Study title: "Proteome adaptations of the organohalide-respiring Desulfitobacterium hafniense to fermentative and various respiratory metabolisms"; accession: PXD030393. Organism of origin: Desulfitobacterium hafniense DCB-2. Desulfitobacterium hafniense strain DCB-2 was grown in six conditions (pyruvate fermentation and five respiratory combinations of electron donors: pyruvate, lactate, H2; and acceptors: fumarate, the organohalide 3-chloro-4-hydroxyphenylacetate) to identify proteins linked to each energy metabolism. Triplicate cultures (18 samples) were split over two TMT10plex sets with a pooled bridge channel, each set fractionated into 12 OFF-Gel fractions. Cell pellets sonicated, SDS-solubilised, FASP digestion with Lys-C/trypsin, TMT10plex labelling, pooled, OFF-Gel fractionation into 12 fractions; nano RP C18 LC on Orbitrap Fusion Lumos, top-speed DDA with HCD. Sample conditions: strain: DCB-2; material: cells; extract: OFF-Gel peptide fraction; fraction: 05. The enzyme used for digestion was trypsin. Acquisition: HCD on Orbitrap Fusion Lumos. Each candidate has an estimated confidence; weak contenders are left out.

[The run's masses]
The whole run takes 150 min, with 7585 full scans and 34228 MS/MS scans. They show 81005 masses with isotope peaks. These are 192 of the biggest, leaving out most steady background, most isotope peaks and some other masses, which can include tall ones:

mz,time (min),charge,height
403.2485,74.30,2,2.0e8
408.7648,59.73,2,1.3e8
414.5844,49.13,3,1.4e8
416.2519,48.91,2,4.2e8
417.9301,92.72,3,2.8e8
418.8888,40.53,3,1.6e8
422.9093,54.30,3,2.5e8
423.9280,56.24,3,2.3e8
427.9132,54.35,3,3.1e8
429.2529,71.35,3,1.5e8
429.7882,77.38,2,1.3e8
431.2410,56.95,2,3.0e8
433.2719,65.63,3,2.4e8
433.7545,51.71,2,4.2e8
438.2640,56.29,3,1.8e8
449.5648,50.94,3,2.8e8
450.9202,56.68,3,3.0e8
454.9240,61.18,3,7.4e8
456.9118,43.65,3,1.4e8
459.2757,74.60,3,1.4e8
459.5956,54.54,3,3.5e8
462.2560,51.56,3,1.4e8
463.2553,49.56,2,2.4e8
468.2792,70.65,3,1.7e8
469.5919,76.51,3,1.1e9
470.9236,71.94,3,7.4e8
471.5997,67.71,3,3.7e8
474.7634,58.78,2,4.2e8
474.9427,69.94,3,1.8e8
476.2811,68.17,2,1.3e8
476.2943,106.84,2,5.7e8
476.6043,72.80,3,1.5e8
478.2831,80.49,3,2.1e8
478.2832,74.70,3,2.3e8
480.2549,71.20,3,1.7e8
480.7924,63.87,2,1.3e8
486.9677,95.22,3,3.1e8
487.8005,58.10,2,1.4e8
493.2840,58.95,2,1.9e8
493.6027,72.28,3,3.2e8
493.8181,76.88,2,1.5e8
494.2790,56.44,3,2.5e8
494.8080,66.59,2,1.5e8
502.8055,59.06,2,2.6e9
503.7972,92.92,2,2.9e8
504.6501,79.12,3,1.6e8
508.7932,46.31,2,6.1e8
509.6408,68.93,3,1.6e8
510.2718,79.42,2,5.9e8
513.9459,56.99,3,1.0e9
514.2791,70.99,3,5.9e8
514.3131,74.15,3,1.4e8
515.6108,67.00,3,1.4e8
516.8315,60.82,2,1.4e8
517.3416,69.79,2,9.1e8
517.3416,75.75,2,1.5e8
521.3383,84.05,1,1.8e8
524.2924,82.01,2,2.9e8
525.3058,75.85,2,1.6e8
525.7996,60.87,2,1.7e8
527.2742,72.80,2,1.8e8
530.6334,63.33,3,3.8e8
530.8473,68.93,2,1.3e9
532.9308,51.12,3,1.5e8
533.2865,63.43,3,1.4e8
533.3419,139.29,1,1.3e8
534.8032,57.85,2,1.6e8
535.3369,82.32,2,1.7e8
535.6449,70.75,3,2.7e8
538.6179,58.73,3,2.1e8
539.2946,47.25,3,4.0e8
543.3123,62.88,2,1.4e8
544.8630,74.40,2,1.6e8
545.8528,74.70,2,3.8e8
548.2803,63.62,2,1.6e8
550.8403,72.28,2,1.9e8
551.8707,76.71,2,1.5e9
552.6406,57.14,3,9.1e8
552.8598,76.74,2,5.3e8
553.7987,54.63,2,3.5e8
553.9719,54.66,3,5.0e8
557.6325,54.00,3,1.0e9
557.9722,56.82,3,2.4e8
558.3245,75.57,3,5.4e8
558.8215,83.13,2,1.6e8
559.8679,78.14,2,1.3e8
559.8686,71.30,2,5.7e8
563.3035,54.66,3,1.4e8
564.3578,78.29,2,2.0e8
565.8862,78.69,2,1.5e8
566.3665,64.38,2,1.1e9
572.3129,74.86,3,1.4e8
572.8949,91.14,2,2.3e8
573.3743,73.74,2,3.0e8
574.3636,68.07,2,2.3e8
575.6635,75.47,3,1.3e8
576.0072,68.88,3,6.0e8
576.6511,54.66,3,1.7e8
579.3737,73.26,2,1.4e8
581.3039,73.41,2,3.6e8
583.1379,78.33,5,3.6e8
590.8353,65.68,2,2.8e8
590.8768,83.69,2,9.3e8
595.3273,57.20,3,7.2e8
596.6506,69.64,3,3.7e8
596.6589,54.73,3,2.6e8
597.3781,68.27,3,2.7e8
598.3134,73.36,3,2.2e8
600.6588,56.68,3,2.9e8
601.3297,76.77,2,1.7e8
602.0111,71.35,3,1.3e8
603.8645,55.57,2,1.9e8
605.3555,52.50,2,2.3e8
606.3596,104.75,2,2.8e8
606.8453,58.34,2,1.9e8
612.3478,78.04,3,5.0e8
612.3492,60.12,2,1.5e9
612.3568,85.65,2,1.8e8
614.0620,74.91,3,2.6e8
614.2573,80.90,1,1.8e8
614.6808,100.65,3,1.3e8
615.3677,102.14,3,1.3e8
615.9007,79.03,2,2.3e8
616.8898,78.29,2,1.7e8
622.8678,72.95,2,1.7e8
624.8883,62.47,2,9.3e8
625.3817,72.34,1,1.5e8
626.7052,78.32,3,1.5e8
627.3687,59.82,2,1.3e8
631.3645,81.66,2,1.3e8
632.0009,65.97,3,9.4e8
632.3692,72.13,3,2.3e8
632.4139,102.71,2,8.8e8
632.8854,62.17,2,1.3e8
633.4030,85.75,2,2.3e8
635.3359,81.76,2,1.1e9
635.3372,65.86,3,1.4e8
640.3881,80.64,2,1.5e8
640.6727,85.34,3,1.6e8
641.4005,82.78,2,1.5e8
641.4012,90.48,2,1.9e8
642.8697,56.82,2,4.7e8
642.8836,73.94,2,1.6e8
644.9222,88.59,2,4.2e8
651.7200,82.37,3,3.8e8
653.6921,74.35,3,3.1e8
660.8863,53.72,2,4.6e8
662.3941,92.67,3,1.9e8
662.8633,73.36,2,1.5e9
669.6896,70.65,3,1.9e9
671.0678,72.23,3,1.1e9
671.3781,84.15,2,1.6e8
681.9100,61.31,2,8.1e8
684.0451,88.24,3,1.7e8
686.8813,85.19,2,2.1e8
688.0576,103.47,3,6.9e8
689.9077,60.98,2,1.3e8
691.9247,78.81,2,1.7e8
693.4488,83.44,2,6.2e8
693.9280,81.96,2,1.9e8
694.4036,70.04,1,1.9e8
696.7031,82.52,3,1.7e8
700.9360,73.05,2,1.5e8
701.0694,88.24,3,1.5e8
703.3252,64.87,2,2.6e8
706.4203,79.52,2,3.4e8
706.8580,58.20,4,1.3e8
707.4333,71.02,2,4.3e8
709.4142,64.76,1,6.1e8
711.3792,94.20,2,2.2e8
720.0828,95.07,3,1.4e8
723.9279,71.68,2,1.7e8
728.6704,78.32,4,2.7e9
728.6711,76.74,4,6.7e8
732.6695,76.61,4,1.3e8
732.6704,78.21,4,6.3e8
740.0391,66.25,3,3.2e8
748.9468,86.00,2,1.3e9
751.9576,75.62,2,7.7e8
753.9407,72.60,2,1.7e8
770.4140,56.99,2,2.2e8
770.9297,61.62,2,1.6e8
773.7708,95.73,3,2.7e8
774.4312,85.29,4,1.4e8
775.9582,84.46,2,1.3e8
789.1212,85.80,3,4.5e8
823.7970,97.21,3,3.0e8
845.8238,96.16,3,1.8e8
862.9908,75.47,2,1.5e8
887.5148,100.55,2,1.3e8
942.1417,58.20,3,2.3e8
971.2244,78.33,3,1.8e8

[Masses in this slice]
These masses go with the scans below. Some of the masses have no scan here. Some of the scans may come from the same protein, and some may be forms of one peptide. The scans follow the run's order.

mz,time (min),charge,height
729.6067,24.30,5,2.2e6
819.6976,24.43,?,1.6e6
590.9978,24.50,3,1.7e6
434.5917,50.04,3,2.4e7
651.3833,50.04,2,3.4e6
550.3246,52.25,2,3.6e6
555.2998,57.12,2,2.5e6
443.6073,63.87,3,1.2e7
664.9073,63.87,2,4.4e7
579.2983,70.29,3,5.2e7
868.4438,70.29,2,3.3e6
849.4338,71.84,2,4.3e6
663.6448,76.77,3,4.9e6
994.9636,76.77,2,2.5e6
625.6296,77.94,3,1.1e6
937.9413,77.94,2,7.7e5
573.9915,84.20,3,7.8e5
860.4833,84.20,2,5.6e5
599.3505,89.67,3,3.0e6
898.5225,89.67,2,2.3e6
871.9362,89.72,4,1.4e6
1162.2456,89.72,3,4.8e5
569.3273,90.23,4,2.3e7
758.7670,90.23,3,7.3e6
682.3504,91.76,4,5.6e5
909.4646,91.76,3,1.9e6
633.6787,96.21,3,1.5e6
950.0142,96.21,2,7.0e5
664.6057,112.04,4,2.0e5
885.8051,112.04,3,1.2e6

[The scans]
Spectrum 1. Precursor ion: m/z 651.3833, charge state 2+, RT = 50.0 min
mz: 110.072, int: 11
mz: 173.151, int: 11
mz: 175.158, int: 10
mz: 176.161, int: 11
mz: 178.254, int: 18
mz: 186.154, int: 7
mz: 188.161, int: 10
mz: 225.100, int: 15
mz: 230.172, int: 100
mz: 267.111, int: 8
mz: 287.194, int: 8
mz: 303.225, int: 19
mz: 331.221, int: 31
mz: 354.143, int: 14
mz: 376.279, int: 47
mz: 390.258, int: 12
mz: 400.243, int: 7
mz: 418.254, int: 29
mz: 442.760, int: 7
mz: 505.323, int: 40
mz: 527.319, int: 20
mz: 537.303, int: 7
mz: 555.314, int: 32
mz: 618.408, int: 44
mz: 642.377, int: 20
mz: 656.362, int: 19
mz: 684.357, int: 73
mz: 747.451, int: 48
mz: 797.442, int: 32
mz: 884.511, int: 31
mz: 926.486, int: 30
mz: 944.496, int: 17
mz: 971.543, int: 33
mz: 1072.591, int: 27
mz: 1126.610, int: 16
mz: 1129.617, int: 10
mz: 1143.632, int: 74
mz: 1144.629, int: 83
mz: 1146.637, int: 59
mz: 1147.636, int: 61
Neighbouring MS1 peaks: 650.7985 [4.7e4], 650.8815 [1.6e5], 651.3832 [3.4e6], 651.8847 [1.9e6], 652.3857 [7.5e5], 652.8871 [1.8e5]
Rank 1: [+229.1629]-TSHEIQ[+0.9840]K[+229.1629]
Certainty: 0.99
Alternative assignments: none close
From: Pyruvate:ferredoxin oxidoreductase (Dhaf_0054, B8FY18)
Annotation:
230.172	cleaved tag
684.357	b4
747.451	y4
376.279	y1
618.408	y3
505.323	y2
971.543	y6
555.314	b3
797.442	b5
331.221	b1
884.511	y5
926.486	b6
418.254	b2
642.377	precursor-H2O(2+)
527.319	a3
303.225	a1
656.362	a4
225.100	int. SH
354.143	int. SHE
390.258	a2
110.072	immonium H
267.111	int. HE
442.760	y5(2+)
537.303	b3-H2O
400.243	b2-H2O

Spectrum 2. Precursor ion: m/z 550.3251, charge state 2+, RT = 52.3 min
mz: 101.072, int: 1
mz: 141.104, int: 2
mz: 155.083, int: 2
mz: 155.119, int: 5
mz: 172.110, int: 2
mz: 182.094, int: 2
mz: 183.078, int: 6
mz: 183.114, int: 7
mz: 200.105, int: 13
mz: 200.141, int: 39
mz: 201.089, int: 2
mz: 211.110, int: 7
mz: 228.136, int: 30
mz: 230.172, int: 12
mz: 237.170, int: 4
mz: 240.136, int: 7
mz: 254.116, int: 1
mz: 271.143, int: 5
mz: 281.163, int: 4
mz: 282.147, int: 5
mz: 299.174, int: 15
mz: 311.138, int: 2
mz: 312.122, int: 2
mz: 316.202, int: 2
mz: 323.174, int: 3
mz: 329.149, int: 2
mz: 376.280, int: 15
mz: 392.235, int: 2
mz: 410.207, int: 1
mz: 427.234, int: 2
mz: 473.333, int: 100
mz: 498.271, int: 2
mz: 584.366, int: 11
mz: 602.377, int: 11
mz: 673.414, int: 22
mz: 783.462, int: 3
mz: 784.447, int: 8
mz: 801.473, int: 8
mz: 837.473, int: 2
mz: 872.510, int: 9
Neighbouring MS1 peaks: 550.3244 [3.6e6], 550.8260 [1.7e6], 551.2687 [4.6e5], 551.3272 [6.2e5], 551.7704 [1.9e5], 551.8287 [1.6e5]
Rank 1: NLAQAEPK[+229.1629]
Certainty: 0.99
Alternative assignments: none close
From: Pyruvate:ferredoxin oxidoreductase (Dhaf_0054, B8FY18)
Annotation:
473.333	y2
200.141	a2
228.136	b2
673.414	y4
376.280	y1
299.174	b3
200.105	int. AQ
230.172	cleaved tag
584.366	y3-H2O
602.377	y3
872.510	y6
801.473	y5
784.447	y5-NH3
211.110	b2-NH3
183.078	int. AE-H2O
282.147	b3-NH3
271.143	int. AQA
281.163	b3-H2O
783.462	y5-H2O
392.235	y5-H2O(2+)
329.149	int. QAE
311.138	int. QAE-H2O
498.271	b5
172.110	int. AQ-CO
201.089	int. AE
427.234	b4
101.072	immonium Q
410.207	b4-NH3

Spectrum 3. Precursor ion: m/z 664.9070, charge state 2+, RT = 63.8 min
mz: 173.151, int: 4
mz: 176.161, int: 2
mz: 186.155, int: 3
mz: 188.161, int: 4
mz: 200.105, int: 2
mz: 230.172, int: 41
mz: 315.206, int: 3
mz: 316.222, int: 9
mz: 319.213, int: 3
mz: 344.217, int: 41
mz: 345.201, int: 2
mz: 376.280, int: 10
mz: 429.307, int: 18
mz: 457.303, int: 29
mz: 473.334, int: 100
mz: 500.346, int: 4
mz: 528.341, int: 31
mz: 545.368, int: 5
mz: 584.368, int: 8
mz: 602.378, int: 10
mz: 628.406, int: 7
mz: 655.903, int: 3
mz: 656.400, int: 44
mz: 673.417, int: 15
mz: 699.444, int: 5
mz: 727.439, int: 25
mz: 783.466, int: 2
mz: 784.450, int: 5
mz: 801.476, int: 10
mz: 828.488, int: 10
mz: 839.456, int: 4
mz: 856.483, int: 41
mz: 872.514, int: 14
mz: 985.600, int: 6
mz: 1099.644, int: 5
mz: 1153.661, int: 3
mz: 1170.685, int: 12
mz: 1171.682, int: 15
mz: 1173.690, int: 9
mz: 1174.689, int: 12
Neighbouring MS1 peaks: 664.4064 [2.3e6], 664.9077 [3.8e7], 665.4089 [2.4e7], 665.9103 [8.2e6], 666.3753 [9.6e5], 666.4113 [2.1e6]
Relative to scan 2, the neutral mass is about 229.16 Da heavier. The peaks in common include that scan's y1, y2, y3, y4, y5 and y6. Shifted by that mass: scan 2's b2 to 457.303, b3 to 528.341, b4 to 656.400, b5 to 727.439.
Rank 1: [+229.1629]-NLAQAEPK[+229.1629]
Certainty: 0.99
Alternative assignments: none close
From: Pyruvate:ferredoxin oxidoreductase (Dhaf_0054, B8FY18)
Annotation:
473.334	y2
656.400	b4
230.172	cleaved tag
856.483	b6
344.217	b1
528.341	b3
457.303	b2
727.439	b5
429.307	a2
673.417	y4
872.514	y6
602.378	y3
828.488	a6
376.280	y1
801.476	y5
316.222	a1
584.368	y3-H2O
628.406	a4
985.600	y7
784.450	y5-NH3
699.444	a5
500.346	a3
839.456	b6-NH3
655.903	precursor-H2O(2+)
200.105	int. AQ
783.466	y5-H2O

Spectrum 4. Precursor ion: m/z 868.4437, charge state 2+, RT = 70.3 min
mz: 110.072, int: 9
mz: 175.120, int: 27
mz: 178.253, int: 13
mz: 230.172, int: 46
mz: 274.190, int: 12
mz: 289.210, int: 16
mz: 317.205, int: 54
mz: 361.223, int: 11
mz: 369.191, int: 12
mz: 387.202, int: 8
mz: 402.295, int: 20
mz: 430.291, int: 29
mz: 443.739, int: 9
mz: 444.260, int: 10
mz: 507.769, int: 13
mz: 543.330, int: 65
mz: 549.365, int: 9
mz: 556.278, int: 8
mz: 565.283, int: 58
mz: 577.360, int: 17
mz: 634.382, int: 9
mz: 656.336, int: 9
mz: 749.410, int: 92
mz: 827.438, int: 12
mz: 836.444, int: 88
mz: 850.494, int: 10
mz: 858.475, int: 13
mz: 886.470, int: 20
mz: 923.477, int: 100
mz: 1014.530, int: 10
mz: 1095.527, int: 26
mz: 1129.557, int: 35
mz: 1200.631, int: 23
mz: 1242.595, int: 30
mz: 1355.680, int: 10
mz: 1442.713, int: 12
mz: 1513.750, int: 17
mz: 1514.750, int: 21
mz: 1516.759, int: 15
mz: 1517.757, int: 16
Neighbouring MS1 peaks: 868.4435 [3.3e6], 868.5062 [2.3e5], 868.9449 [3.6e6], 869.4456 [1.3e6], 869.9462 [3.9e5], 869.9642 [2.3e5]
Rank 1: [+229.1629]-SIFGDHQDVM[+15.9949]SVR
Certainty: 0.99
Alternative assignments: none close
From: Pyruvate:ferredoxin oxidoreductase (Dhaf_0054, B8FY18)
Annotation:
923.477	y8-CH4SO
749.410	b5
836.444	precursor-CH4SO(2+)
543.330	y5-CH4SO
565.283	b8(2+)
317.205	b1
230.172	cleaved tag
1129.557	b8
1242.595	y11-CH4SO
430.291	b2
175.120	y1
1095.527	y10-CH4SO
886.470	b6
402.295	a2
577.360	b3
289.210	a1
507.769	b7(2+)
858.475	a6
274.190	y2
361.223	y3
1355.680	y12-CH4SO
1014.530	b7
444.260	y4-CH4SO
549.365	a3
110.072	immonium H
634.382	b4
443.739	b6(2+)
556.278	b8-H2O(2+)

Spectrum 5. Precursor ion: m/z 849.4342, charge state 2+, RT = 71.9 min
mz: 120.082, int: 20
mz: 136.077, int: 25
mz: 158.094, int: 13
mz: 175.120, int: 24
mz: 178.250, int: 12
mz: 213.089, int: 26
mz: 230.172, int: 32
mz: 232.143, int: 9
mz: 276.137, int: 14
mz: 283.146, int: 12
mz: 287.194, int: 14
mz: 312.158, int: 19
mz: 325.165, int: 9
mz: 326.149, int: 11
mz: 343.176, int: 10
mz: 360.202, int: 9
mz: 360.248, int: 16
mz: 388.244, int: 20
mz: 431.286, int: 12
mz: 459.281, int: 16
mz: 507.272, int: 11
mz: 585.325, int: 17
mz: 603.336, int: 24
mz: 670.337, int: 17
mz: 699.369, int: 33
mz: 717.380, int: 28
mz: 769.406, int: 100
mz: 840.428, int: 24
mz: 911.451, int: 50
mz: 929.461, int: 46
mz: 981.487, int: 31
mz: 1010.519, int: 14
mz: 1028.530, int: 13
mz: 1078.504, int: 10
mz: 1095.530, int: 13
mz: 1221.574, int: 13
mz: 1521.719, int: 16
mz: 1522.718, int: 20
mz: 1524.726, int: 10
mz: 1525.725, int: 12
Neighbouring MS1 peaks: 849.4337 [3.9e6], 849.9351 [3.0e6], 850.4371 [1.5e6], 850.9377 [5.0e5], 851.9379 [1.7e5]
Rank 1: no peptide assigned

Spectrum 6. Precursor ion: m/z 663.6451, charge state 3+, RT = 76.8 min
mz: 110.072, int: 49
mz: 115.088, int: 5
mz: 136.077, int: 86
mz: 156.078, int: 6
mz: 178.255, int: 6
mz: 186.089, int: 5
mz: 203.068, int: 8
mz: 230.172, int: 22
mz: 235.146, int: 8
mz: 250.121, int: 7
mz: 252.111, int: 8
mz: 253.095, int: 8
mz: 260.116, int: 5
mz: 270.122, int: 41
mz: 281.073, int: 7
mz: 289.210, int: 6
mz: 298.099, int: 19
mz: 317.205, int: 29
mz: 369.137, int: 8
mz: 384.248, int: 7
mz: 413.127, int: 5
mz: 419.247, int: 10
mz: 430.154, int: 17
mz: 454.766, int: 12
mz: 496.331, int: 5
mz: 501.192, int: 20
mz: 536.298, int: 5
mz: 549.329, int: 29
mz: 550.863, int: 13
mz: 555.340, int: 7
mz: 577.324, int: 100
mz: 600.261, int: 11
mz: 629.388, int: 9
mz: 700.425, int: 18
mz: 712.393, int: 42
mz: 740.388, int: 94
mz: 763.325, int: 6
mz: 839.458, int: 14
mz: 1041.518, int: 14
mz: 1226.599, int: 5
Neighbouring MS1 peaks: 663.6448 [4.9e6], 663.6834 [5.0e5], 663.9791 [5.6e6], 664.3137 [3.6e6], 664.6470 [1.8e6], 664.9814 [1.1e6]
Rank 1: [+229.1629]-SPYYVSDANYVAC[+57.0215]HN
Certainty: 0.99
Alternative assignments: none close
From: Pyruvate:ferredoxin oxidoreductase (Dhaf_0054, B8FY18)
Annotation:
577.324	b3
740.388	b4
136.077	immonium Y
110.072	immonium H
712.393	a4
270.122	y2
549.329	a3
317.205	b1
230.172	cleaved tag
501.192	y4
298.099	int. C[+57.0215]H
430.154	y3
839.458	b5
1041.518	b7
600.261	y5
369.137	int. AC[+57.0215]H
203.068	int. SD
253.095	y2-NH3
252.111	y2-H2O
289.210	a1
763.325	y6
413.127	y3-NH3
186.089	int. AN
1226.599	b9

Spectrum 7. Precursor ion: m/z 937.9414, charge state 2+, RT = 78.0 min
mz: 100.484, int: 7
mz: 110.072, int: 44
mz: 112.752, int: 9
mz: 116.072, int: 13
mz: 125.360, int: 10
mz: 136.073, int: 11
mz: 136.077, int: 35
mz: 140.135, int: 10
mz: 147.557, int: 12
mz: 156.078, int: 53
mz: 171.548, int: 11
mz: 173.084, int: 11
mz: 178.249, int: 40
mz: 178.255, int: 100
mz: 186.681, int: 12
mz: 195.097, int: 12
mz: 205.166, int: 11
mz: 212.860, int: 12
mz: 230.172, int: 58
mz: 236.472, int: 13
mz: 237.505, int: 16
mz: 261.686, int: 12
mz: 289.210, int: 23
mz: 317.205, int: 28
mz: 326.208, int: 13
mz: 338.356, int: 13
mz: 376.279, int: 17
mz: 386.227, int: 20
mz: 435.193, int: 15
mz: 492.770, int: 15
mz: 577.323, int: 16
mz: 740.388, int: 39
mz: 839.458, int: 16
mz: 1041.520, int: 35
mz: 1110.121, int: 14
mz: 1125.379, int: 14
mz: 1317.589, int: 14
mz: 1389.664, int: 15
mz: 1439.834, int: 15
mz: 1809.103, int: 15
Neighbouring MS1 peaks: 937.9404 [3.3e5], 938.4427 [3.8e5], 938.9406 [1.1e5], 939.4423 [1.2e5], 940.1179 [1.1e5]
Compared with scan 6, the neutral mass is about 114.05 Da lighter. Shared peaks include that scan's b1, b3, b4, b5 and b7. Shifted by that mass: scan 6's y2 to 156.078 (y1 here).
Rank 1: [+229.1629]-SPYYVSDANYVAC[+57.0215]H
Certainty: 0.99
Alternative assignments: none close
From: Pyruvate:ferredoxin oxidoreductase (Dhaf_0054, B8FY18)
Annotation:
230.172	cleaved tag
156.078	y1
110.072	immonium H
740.388	b4
136.077	immonium Y
1041.520	b7
317.205	b1
289.210	a1
577.323	b3
839.458	b5
1389.664	b10

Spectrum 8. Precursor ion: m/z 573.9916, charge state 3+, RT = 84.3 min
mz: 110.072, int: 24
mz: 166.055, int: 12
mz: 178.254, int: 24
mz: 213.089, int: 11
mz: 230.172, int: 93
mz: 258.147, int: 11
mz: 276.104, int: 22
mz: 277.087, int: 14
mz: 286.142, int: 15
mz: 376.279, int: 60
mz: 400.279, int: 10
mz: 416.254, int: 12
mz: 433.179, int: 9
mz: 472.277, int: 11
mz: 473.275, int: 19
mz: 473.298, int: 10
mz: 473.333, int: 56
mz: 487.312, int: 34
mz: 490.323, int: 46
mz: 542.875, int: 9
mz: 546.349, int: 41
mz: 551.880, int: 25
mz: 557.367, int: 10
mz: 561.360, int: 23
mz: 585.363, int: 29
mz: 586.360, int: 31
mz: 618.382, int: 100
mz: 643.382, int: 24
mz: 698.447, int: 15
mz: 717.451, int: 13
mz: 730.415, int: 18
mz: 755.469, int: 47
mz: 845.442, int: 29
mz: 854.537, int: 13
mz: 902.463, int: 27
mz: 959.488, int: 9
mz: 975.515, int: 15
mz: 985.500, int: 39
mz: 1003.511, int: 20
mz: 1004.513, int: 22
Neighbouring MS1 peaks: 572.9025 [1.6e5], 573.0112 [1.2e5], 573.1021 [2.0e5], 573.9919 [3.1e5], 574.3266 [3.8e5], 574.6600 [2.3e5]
Rank 1: [+229.1629]-WGLGSDGTVGANK[+229.1629]
Certainty: 0.99
Alternative assignments: none close
From: Pyruvate:ferredoxin oxidoreductase (Dhaf_0054, B8FY18)
Annotation:
618.382	y4
230.172	cleaved tag
376.279	y1
490.323	y2
985.500	b8-H2O
586.360	b3
845.442	b6
902.463	b7
643.382	b4
561.360	y3
1004.513	b8 iso1
1003.511	b8
473.275	b2
730.415	b5
975.515	a8
717.451	y5
416.254	b1
258.147	int. LGS
473.298	y2-NH3

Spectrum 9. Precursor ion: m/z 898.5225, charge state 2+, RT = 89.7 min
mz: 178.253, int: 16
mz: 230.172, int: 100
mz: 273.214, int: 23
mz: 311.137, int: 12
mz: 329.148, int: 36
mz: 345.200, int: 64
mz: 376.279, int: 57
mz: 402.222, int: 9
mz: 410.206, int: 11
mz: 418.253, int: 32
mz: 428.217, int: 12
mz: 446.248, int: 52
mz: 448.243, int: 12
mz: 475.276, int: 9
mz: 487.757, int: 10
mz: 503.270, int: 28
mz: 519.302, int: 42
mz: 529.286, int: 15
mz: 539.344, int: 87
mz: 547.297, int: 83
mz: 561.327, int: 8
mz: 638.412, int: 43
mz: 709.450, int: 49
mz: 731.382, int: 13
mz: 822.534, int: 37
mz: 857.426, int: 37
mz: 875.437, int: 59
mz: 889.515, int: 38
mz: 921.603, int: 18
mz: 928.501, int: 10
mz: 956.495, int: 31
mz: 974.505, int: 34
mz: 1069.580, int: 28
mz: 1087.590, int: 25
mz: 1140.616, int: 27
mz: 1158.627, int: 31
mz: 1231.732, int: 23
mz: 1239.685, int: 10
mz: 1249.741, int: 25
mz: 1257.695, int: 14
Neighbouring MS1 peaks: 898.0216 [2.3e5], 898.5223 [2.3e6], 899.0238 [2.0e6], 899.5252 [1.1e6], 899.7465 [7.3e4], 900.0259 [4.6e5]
Rank 1: [+229.1629]-DTTP[+15.9949]SQVLAVYK[+229.1629]
Certainty: 0.45
Alternative assignments: none close
From: Pyruvate:ferredoxin oxidoreductase (Dhaf_0054, B8FY18), if the peptide is right
Annotation:
230.172	cleaved tag
539.344	y2
547.297	b3
345.200	b1
875.437	b6
376.279	y1
446.248	b2
709.450	y4
638.412	y3
519.302	a3
889.515	precursor-H2O(2+)
822.534	y5
857.426	b6-H2O
329.148	int. P[+15.9949]SQ
974.505	b7
418.253	a2
956.495	b7-H2O
1158.627	b9
1069.580	b8-H2O
1140.616	b9-H2O
1087.590	b8
1249.741	y9
1231.732	y9-H2O
921.603	y6
529.286	b3-H2O
1257.695	b10
428.217	int. P[+15.9949]SQV
311.137	int. P[+15.9949]SQ-H2O
1239.685	b10-H2O

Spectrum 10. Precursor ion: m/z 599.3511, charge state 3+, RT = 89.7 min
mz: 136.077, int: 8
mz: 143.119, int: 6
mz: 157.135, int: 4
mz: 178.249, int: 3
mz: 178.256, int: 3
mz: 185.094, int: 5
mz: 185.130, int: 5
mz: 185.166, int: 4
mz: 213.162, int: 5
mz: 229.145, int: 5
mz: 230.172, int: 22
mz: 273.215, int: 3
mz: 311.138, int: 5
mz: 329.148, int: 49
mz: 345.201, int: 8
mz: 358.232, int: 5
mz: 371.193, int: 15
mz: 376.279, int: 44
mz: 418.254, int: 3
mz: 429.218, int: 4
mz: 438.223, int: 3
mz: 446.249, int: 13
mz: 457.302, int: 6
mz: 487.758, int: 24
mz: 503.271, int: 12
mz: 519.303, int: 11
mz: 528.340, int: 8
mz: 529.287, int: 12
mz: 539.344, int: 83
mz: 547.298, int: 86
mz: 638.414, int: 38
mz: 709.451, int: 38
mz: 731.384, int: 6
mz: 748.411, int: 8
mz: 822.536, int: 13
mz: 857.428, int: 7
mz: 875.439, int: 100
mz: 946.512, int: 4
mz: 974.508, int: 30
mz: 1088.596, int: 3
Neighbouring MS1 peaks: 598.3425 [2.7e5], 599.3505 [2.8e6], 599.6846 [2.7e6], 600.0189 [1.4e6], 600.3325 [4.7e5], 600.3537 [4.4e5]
Rank 1: [+229.1629]-DTTP[+15.9949]SQVLAVYK[+229.1629]
Certainty: 0.40
Alternative assignments: none close
From: Pyruvate:ferredoxin oxidoreductase (Dhaf_0054, B8FY18), if the peptide is right
Annotation:
875.439	b6
547.298	b3
539.344	y2
329.148	int. P[+15.9949]SQ
376.279	y1
709.451	y4
638.414	y3
974.508	b7
230.172	cleaved tag
446.249	b2
822.536	y5
529.287	b3-H2O
519.303	a3
345.201	b1
136.077	immonium Y
857.428	b6-H2O
311.138	int. P[+15.9949]SQ-H2O
185.130	int. LA
213.162	int. VL
185.166	int. VL-CO
946.512	a7
157.135	int. LA-CO
418.254	a2

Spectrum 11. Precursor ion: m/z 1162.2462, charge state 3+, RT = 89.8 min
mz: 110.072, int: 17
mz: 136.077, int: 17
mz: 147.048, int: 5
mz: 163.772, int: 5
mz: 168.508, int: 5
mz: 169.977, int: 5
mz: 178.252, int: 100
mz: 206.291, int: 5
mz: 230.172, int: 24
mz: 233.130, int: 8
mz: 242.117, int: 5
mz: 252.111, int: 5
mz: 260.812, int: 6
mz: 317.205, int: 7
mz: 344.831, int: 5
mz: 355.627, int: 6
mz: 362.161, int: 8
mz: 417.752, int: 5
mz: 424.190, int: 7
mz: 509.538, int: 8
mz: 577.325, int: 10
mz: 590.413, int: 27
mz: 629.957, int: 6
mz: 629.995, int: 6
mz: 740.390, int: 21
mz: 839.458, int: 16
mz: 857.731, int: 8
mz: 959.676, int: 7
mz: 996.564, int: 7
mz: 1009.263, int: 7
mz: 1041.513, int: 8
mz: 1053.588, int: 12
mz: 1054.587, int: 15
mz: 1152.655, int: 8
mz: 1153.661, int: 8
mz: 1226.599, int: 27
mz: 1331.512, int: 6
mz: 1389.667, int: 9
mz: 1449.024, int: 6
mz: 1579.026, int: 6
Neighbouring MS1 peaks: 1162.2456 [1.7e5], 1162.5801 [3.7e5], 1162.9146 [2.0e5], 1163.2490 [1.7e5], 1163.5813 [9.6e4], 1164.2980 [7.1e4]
Compared with scan 6, the neutral mass is about 1495.80 Da heavier. Recurring here: scan 6's b1, b3, b4, b5, b7 and b9.
Rank 1: [+229.1629]-SPYYVSDANYVAC[+57.0215]HNQAYVGQYDLTK[+229.1629]
Certainty: 0.90
Alternative assignments: none close
From: Pyruvate:ferredoxin oxidoreductase (Dhaf_0054, B8FY18)
Annotation:
590.413	y3
1226.599	b9
230.172	cleaved tag
740.390	b4
136.077	immonium Y
110.072	immonium H
839.458	b5
1054.587	y7 iso1
1053.588	y7
577.325	b3
1389.667	b10
1153.661	y8 iso1
1041.513	b7
1152.655	y8
317.205	b1
996.564	y6
424.190	int. PYY

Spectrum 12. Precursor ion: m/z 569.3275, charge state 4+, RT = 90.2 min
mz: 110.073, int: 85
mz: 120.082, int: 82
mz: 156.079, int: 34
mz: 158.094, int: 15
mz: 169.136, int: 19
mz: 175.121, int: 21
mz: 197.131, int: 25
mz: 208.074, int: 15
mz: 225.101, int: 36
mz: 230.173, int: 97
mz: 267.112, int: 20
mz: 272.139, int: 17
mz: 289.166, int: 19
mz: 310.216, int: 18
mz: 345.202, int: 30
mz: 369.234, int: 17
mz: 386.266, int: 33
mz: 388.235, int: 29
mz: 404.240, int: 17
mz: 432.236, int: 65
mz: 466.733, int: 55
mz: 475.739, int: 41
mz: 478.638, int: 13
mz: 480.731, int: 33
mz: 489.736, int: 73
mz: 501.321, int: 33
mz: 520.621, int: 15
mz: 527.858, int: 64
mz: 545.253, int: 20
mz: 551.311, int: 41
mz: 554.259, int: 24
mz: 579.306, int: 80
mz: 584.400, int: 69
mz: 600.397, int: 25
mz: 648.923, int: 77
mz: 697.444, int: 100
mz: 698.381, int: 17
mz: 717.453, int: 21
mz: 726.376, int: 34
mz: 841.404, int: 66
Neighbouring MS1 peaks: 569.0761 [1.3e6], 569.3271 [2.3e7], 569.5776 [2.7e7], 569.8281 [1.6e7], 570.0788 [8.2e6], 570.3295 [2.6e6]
Rank 1: [+229.1629]-DSFFN[+0.9840]HEIK[+229.1629]PVIVGGR
Certainty: 0.99
Alternative assignments: none close
From: Pyruvate:ferredoxin oxidoreductase (Dhaf_0054, B8FY18)
Annotation:
697.444	y7
230.173	cleaved tag
110.073	immonium H
120.082	immonium F
579.306	b3
648.923	y10(2+)
489.736	b6(2+)
584.400	y9(2+)
841.404	b5
432.236	b2
527.858	y8(2+)
551.311	a3
726.376	b4
480.731	b6-H2O(2+)
501.321	y5
345.202	b1
388.235	y4
600.397	y6
197.131	int. PV
554.259	b7(2+)
717.453	y11(2+)
175.121	y1
267.112	int. HE
545.253	b7-H2O(2+)
289.166	y3
169.136	int. PV-CO
310.216	int. PVI
272.139	y3-NH3
698.381	a4
404.240	a2
158.094	y1-NH3
478.638	y11(3+)

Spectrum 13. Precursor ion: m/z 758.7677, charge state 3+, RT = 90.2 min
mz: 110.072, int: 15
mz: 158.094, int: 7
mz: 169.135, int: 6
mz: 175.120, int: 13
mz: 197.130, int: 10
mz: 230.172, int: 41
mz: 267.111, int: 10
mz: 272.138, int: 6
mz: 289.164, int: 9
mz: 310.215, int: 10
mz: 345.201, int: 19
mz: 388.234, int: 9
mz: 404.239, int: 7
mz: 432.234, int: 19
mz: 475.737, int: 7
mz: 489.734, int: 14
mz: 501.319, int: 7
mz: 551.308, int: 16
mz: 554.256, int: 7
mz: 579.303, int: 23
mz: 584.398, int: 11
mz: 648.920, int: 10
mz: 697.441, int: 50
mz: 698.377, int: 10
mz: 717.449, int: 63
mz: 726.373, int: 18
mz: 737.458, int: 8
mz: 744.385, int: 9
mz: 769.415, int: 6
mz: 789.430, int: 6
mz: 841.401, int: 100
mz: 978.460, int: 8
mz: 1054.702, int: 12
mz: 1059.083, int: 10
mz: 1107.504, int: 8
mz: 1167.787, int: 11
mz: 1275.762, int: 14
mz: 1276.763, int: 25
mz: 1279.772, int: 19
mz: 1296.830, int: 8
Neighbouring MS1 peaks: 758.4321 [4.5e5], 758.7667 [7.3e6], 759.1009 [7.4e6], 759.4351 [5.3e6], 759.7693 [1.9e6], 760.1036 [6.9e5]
The same neutral mass as scan 12, in a different charge state and at about the same time. Shared peaks include that scan's y1, y3, y4, y5, y7, y9(2+), y10(2+) and y11(2+).
Rank 1: [+229.1629]-DSFFN[+0.9840]HEIK[+229.1629]PVIVGGR
Certainty: 0.99
Alternative assignments: none close
From: Pyruvate:ferredoxin oxidoreductase (Dhaf_0054, B8FY18)
Annotation:
841.401	b5
717.449	y11(2+)
697.441	y7
230.172	cleaved tag
579.303	b3
345.201	b1
432.234	b2
726.373	b4
551.308	a3
110.072	immonium H
489.734	b6(2+)
175.120	y1
1054.702	y8
1167.787	y9
584.398	y9(2+)
267.111	int. HE
698.377	a4
310.215	int. PVI
648.920	y10(2+)
197.130	int. PV
388.234	y4
289.164	y3
978.460	b6
1107.504	b7
737.458	int. HEIK[+229.1629]
1296.830	y10
158.094	y1-NH3
404.239	a2
501.319	y5
554.256	b7(2+)
169.135	int. PV-CO
272.138	y3-NH3
789.430	b9(2+)

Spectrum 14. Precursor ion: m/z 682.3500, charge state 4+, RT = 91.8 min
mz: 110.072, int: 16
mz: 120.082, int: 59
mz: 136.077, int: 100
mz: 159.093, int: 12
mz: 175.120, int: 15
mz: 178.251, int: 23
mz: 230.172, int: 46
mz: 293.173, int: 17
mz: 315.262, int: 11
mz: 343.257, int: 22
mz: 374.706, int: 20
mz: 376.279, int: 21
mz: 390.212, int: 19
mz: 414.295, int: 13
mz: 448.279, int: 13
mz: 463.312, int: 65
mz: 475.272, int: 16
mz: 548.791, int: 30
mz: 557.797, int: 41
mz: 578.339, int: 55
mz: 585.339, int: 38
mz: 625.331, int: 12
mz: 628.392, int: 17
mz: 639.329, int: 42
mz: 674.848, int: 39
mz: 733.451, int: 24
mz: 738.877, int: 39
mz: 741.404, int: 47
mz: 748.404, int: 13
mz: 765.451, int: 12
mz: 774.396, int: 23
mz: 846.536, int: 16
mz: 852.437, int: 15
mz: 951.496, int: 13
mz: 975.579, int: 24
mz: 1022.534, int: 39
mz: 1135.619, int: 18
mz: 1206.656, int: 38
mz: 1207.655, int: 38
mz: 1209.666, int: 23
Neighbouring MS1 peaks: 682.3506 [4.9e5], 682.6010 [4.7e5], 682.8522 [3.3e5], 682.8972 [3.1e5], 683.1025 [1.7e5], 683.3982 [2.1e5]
Rank 1: [+229.1629]-IIGDHTTM[+15.9949]YAQAYFQYDSK[+229.1629]
Certainty: 0.99
Alternative assignments: none close
From: Pyruvate:ferredoxin oxidoreductase (Dhaf_0054, B8FY18)
Annotation:
136.077	immonium Y
463.312	y2
120.082	immonium F
578.339	y3
741.404	y4
230.172	cleaved tag
639.329	b9(2+)
557.797	b8(2+)
674.848	b10(2+)
738.877	b11(2+)
548.791	b8-H2O(2+)
774.396	b12(2+)
343.257	b1
376.279	y1
628.392	b4
110.072	immonium H
475.272	b7-H2O(2+)
852.437	y5-NH3
765.451	b5
315.262	a1

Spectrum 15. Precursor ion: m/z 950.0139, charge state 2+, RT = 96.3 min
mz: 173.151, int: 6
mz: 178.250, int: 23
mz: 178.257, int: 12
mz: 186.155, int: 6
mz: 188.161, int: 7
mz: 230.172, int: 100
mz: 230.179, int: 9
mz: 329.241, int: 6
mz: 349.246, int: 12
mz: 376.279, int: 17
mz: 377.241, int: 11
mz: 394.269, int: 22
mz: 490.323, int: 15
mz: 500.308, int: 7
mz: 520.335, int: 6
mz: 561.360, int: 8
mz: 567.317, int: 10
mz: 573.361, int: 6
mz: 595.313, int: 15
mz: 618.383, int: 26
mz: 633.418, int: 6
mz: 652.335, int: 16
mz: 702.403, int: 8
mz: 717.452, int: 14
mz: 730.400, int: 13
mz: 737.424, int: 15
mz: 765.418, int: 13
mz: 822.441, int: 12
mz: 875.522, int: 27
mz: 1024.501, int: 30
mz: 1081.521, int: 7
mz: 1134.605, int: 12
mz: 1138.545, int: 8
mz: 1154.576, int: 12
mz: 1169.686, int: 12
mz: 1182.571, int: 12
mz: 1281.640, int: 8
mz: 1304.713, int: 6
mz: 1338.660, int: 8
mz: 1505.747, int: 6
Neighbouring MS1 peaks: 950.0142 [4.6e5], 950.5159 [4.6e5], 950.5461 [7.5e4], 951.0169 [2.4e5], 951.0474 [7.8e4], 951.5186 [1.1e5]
Relative to scan 8, the neutral mass is about 179.06 Da heavier. Shared peaks include scan 8's y1, y2, y3, y4 and y5. Moved by the same mass: scan 8's b1 to 595.313 (b2 here), b2 to 652.335 (b3 here), b3 to 765.418 (b4 here), b4 to 822.441 (b5 here), b6 to 1024.501 (b7 here).
Rank 1: [+229.1629]-FW[+31.9898]GLGSDGTVGANK[+229.1629]
Certainty: 0.90
Alternative assignments: none close
From: Pyruvate:ferredoxin oxidoreductase (Dhaf_0054, B8FY18)
Annotation:
230.172	cleaved tag
1024.501	b7
875.522	y7
618.383	y4
376.279	y1
652.335	b3
490.323	y2
737.424	a4
595.313	b2
717.452	y5
765.418	b4
1182.571	b9
822.441	b5
349.246	a1
1154.576	a9
1134.605	y10
377.241	b1
567.317	a2
561.360	y3
1281.640	b10
1338.660	b11
1081.521	b8
1304.713	y12
1505.747	b13-H2O

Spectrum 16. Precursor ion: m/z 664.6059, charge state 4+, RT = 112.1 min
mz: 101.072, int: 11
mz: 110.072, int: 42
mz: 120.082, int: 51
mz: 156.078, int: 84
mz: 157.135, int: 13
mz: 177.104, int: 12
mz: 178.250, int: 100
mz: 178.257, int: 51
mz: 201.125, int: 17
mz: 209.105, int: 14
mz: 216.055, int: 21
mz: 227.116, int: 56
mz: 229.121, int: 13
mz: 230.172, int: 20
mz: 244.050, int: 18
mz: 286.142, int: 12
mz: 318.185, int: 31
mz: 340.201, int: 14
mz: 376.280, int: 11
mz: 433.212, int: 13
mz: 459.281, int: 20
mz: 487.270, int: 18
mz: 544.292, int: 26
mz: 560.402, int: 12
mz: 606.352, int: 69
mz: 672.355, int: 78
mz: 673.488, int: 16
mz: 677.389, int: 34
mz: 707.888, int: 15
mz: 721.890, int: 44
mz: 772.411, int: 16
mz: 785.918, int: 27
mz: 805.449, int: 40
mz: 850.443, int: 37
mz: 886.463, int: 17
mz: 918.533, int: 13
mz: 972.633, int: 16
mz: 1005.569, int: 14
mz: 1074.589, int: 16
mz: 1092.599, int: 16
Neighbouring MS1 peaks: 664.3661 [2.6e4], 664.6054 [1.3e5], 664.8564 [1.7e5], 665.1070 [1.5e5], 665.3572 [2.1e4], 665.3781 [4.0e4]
Rank 1: [+229.1629]-ATGFAQLSSHNVQEALDLGFIAH
Certainty: 0.99
Alternative assignments: none close
From: Pyruvate:ferredoxin oxidoreductase (Dhaf_0054, B8FY18)
Annotation:
156.078	y1
672.355	b11(2+)
606.352	b4
227.116	y2
120.082	immonium F
721.890	b12(2+)
110.072	immonium H
805.449	b6
850.443	b14(2+)
677.389	b5
318.185	int. LGF
785.918	b13(2+)
544.292	y5
459.281	b3
230.172	cleaved tag
487.270	y4
201.125	int. LS
1092.599	b9
1074.589	b9-H2O
772.411	y7
340.201	y3
209.105	y2-H2O
1005.569	b8
918.533	b7
229.121	int. LD
433.212	int. DLGF
286.142	int. DLG
101.072	immonium Q

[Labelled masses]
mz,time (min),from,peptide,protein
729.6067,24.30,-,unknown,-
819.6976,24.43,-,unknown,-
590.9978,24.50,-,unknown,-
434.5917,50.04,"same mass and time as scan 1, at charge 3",[+229.1629]-TSHEIQ[+0.9840]K[+229.1629],Pyruvate:ferredoxin oxidoreductase (B8FY18)
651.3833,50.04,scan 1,[+229.1629]-TSHEIQ[+0.9840]K[+229.1629],Pyruvate:ferredoxin oxidoreductase (B8FY18)
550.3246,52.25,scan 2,NLAQAEPK[+229.1629],Pyruvate:ferredoxin oxidoreductase (B8FY18)
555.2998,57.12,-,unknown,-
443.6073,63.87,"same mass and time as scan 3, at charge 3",[+229.1629]-NLAQAEPK[+229.1629],Pyruvate:ferredoxin oxidoreductase (B8FY18)
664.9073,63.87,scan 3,[+229.1629]-NLAQAEPK[+229.1629],Pyruvate:ferredoxin oxidoreductase (B8FY18)
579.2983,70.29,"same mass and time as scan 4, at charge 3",[+229.1629]-SIFGDHQDVM[+15.9949]SVR,Pyruvate:ferredoxin oxidoreductase (B8FY18)
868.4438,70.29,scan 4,[+229.1629]-SIFGDHQDVM[+15.9949]SVR,Pyruvate:ferredoxin oxidoreductase (B8FY18)
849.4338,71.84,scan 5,unknown,-
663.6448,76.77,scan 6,[+229.1629]-SPYYVSDANYVAC[+57.0215]HN,Pyruvate:ferredoxin oxidoreductase (B8FY18)
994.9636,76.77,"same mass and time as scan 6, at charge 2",[+229.1629]-SPYYVSDANYVAC[+57.0215]HN,Pyruvate:ferredoxin oxidoreductase (B8FY18)
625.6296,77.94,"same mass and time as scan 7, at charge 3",[+229.1629]-SPYYVSDANYVAC[+57.0215]H,Pyruvate:ferredoxin oxidoreductase (B8FY18)
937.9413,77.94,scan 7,[+229.1629]-SPYYVSDANYVAC[+57.0215]H,Pyruvate:ferredoxin oxidoreductase (B8FY18)
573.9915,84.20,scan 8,[+229.1629]-WGLGSDGTVGANK[+229.1629],Pyruvate:ferredoxin oxidoreductase (B8FY18)
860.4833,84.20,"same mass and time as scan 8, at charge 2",[+229.1629]-WGLGSDGTVGANK[+229.1629],Pyruvate:ferredoxin oxidoreductase (B8FY18)
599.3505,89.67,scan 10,[+229.1629]-DTTP[+15.9949]SQVLAVYK[+229.1629] (only a guess),"Pyruvate:ferredoxin oxidoreductase (B8FY18), if the peptide is right"
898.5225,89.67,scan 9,[+229.1629]-DTTP[+15.9949]SQVLAVYK[+229.1629] (only a guess),"Pyruvate:ferredoxin oxidoreductase (B8FY18), if the peptide is right"
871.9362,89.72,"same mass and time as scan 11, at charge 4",[+229.1629]-SPYYVSDANYVAC[+57.0215]HNQAYVGQYDLTK[+229.1629],Pyruvate:ferredoxin oxidoreductase (B8FY18)
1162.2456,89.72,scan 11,[+229.1629]-SPYYVSDANYVAC[+57.0215]HNQAYVGQYDLTK[+229.1629],Pyruvate:ferredoxin oxidoreductase (B8FY18)
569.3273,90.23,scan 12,[+229.1629]-DSFFN[+0.9840]HEIK[+229.1629]PVIVGGR,Pyruvate:ferredoxin oxidoreductase (B8FY18)
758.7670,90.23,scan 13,[+229.1629]-DSFFN[+0.9840]HEIK[+229.1629]PVIVGGR,Pyruvate:ferredoxin oxidoreductase (B8FY18)
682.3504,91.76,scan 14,[+229.1629]-IIGDHTTM[+15.9949]YAQAYFQYDSK[+229.1629],Pyruvate:ferredoxin oxidoreductase (B8FY18)
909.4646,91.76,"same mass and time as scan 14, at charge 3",[+229.1629]-IIGDHTTM[+15.9949]YAQAYFQYDSK[+229.1629],Pyruvate:ferredoxin oxidoreductase (B8FY18)
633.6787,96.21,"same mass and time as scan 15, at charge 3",[+229.1629]-FW[+31.9898]GLGSDGTVGANK[+229.1629],Pyruvate:ferredoxin oxidoreductase (B8FY18)
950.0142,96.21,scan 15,[+229.1629]-FW[+31.9898]GLGSDGTVGANK[+229.1629],Pyruvate:ferredoxin oxidoreductase (B8FY18)
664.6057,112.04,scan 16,[+229.1629]-ATGFAQLSSHNVQEALDLGFIAH,Pyruvate:ferredoxin oxidoreductase (B8FY18)
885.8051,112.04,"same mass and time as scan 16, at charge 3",[+229.1629]-ATGFAQLSSHNVQEALDLGFIAH,Pyruvate:ferredoxin oxidoreductase (B8FY18)

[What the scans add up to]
- Scans 1, 2, 3, 4, 6, 7, 8, 11, 12, 13, 14, 15 and 16: 11 peptides of Pyruvate:ferredoxin oxidoreductase (Dhaf_0054, B8FY18). These scans cover residues 121-156, 175-181, 345-360, 379-386, 420-433, 438-456 and 475-500 of its 1176 residues. Scans 9 and 10 may belong here too.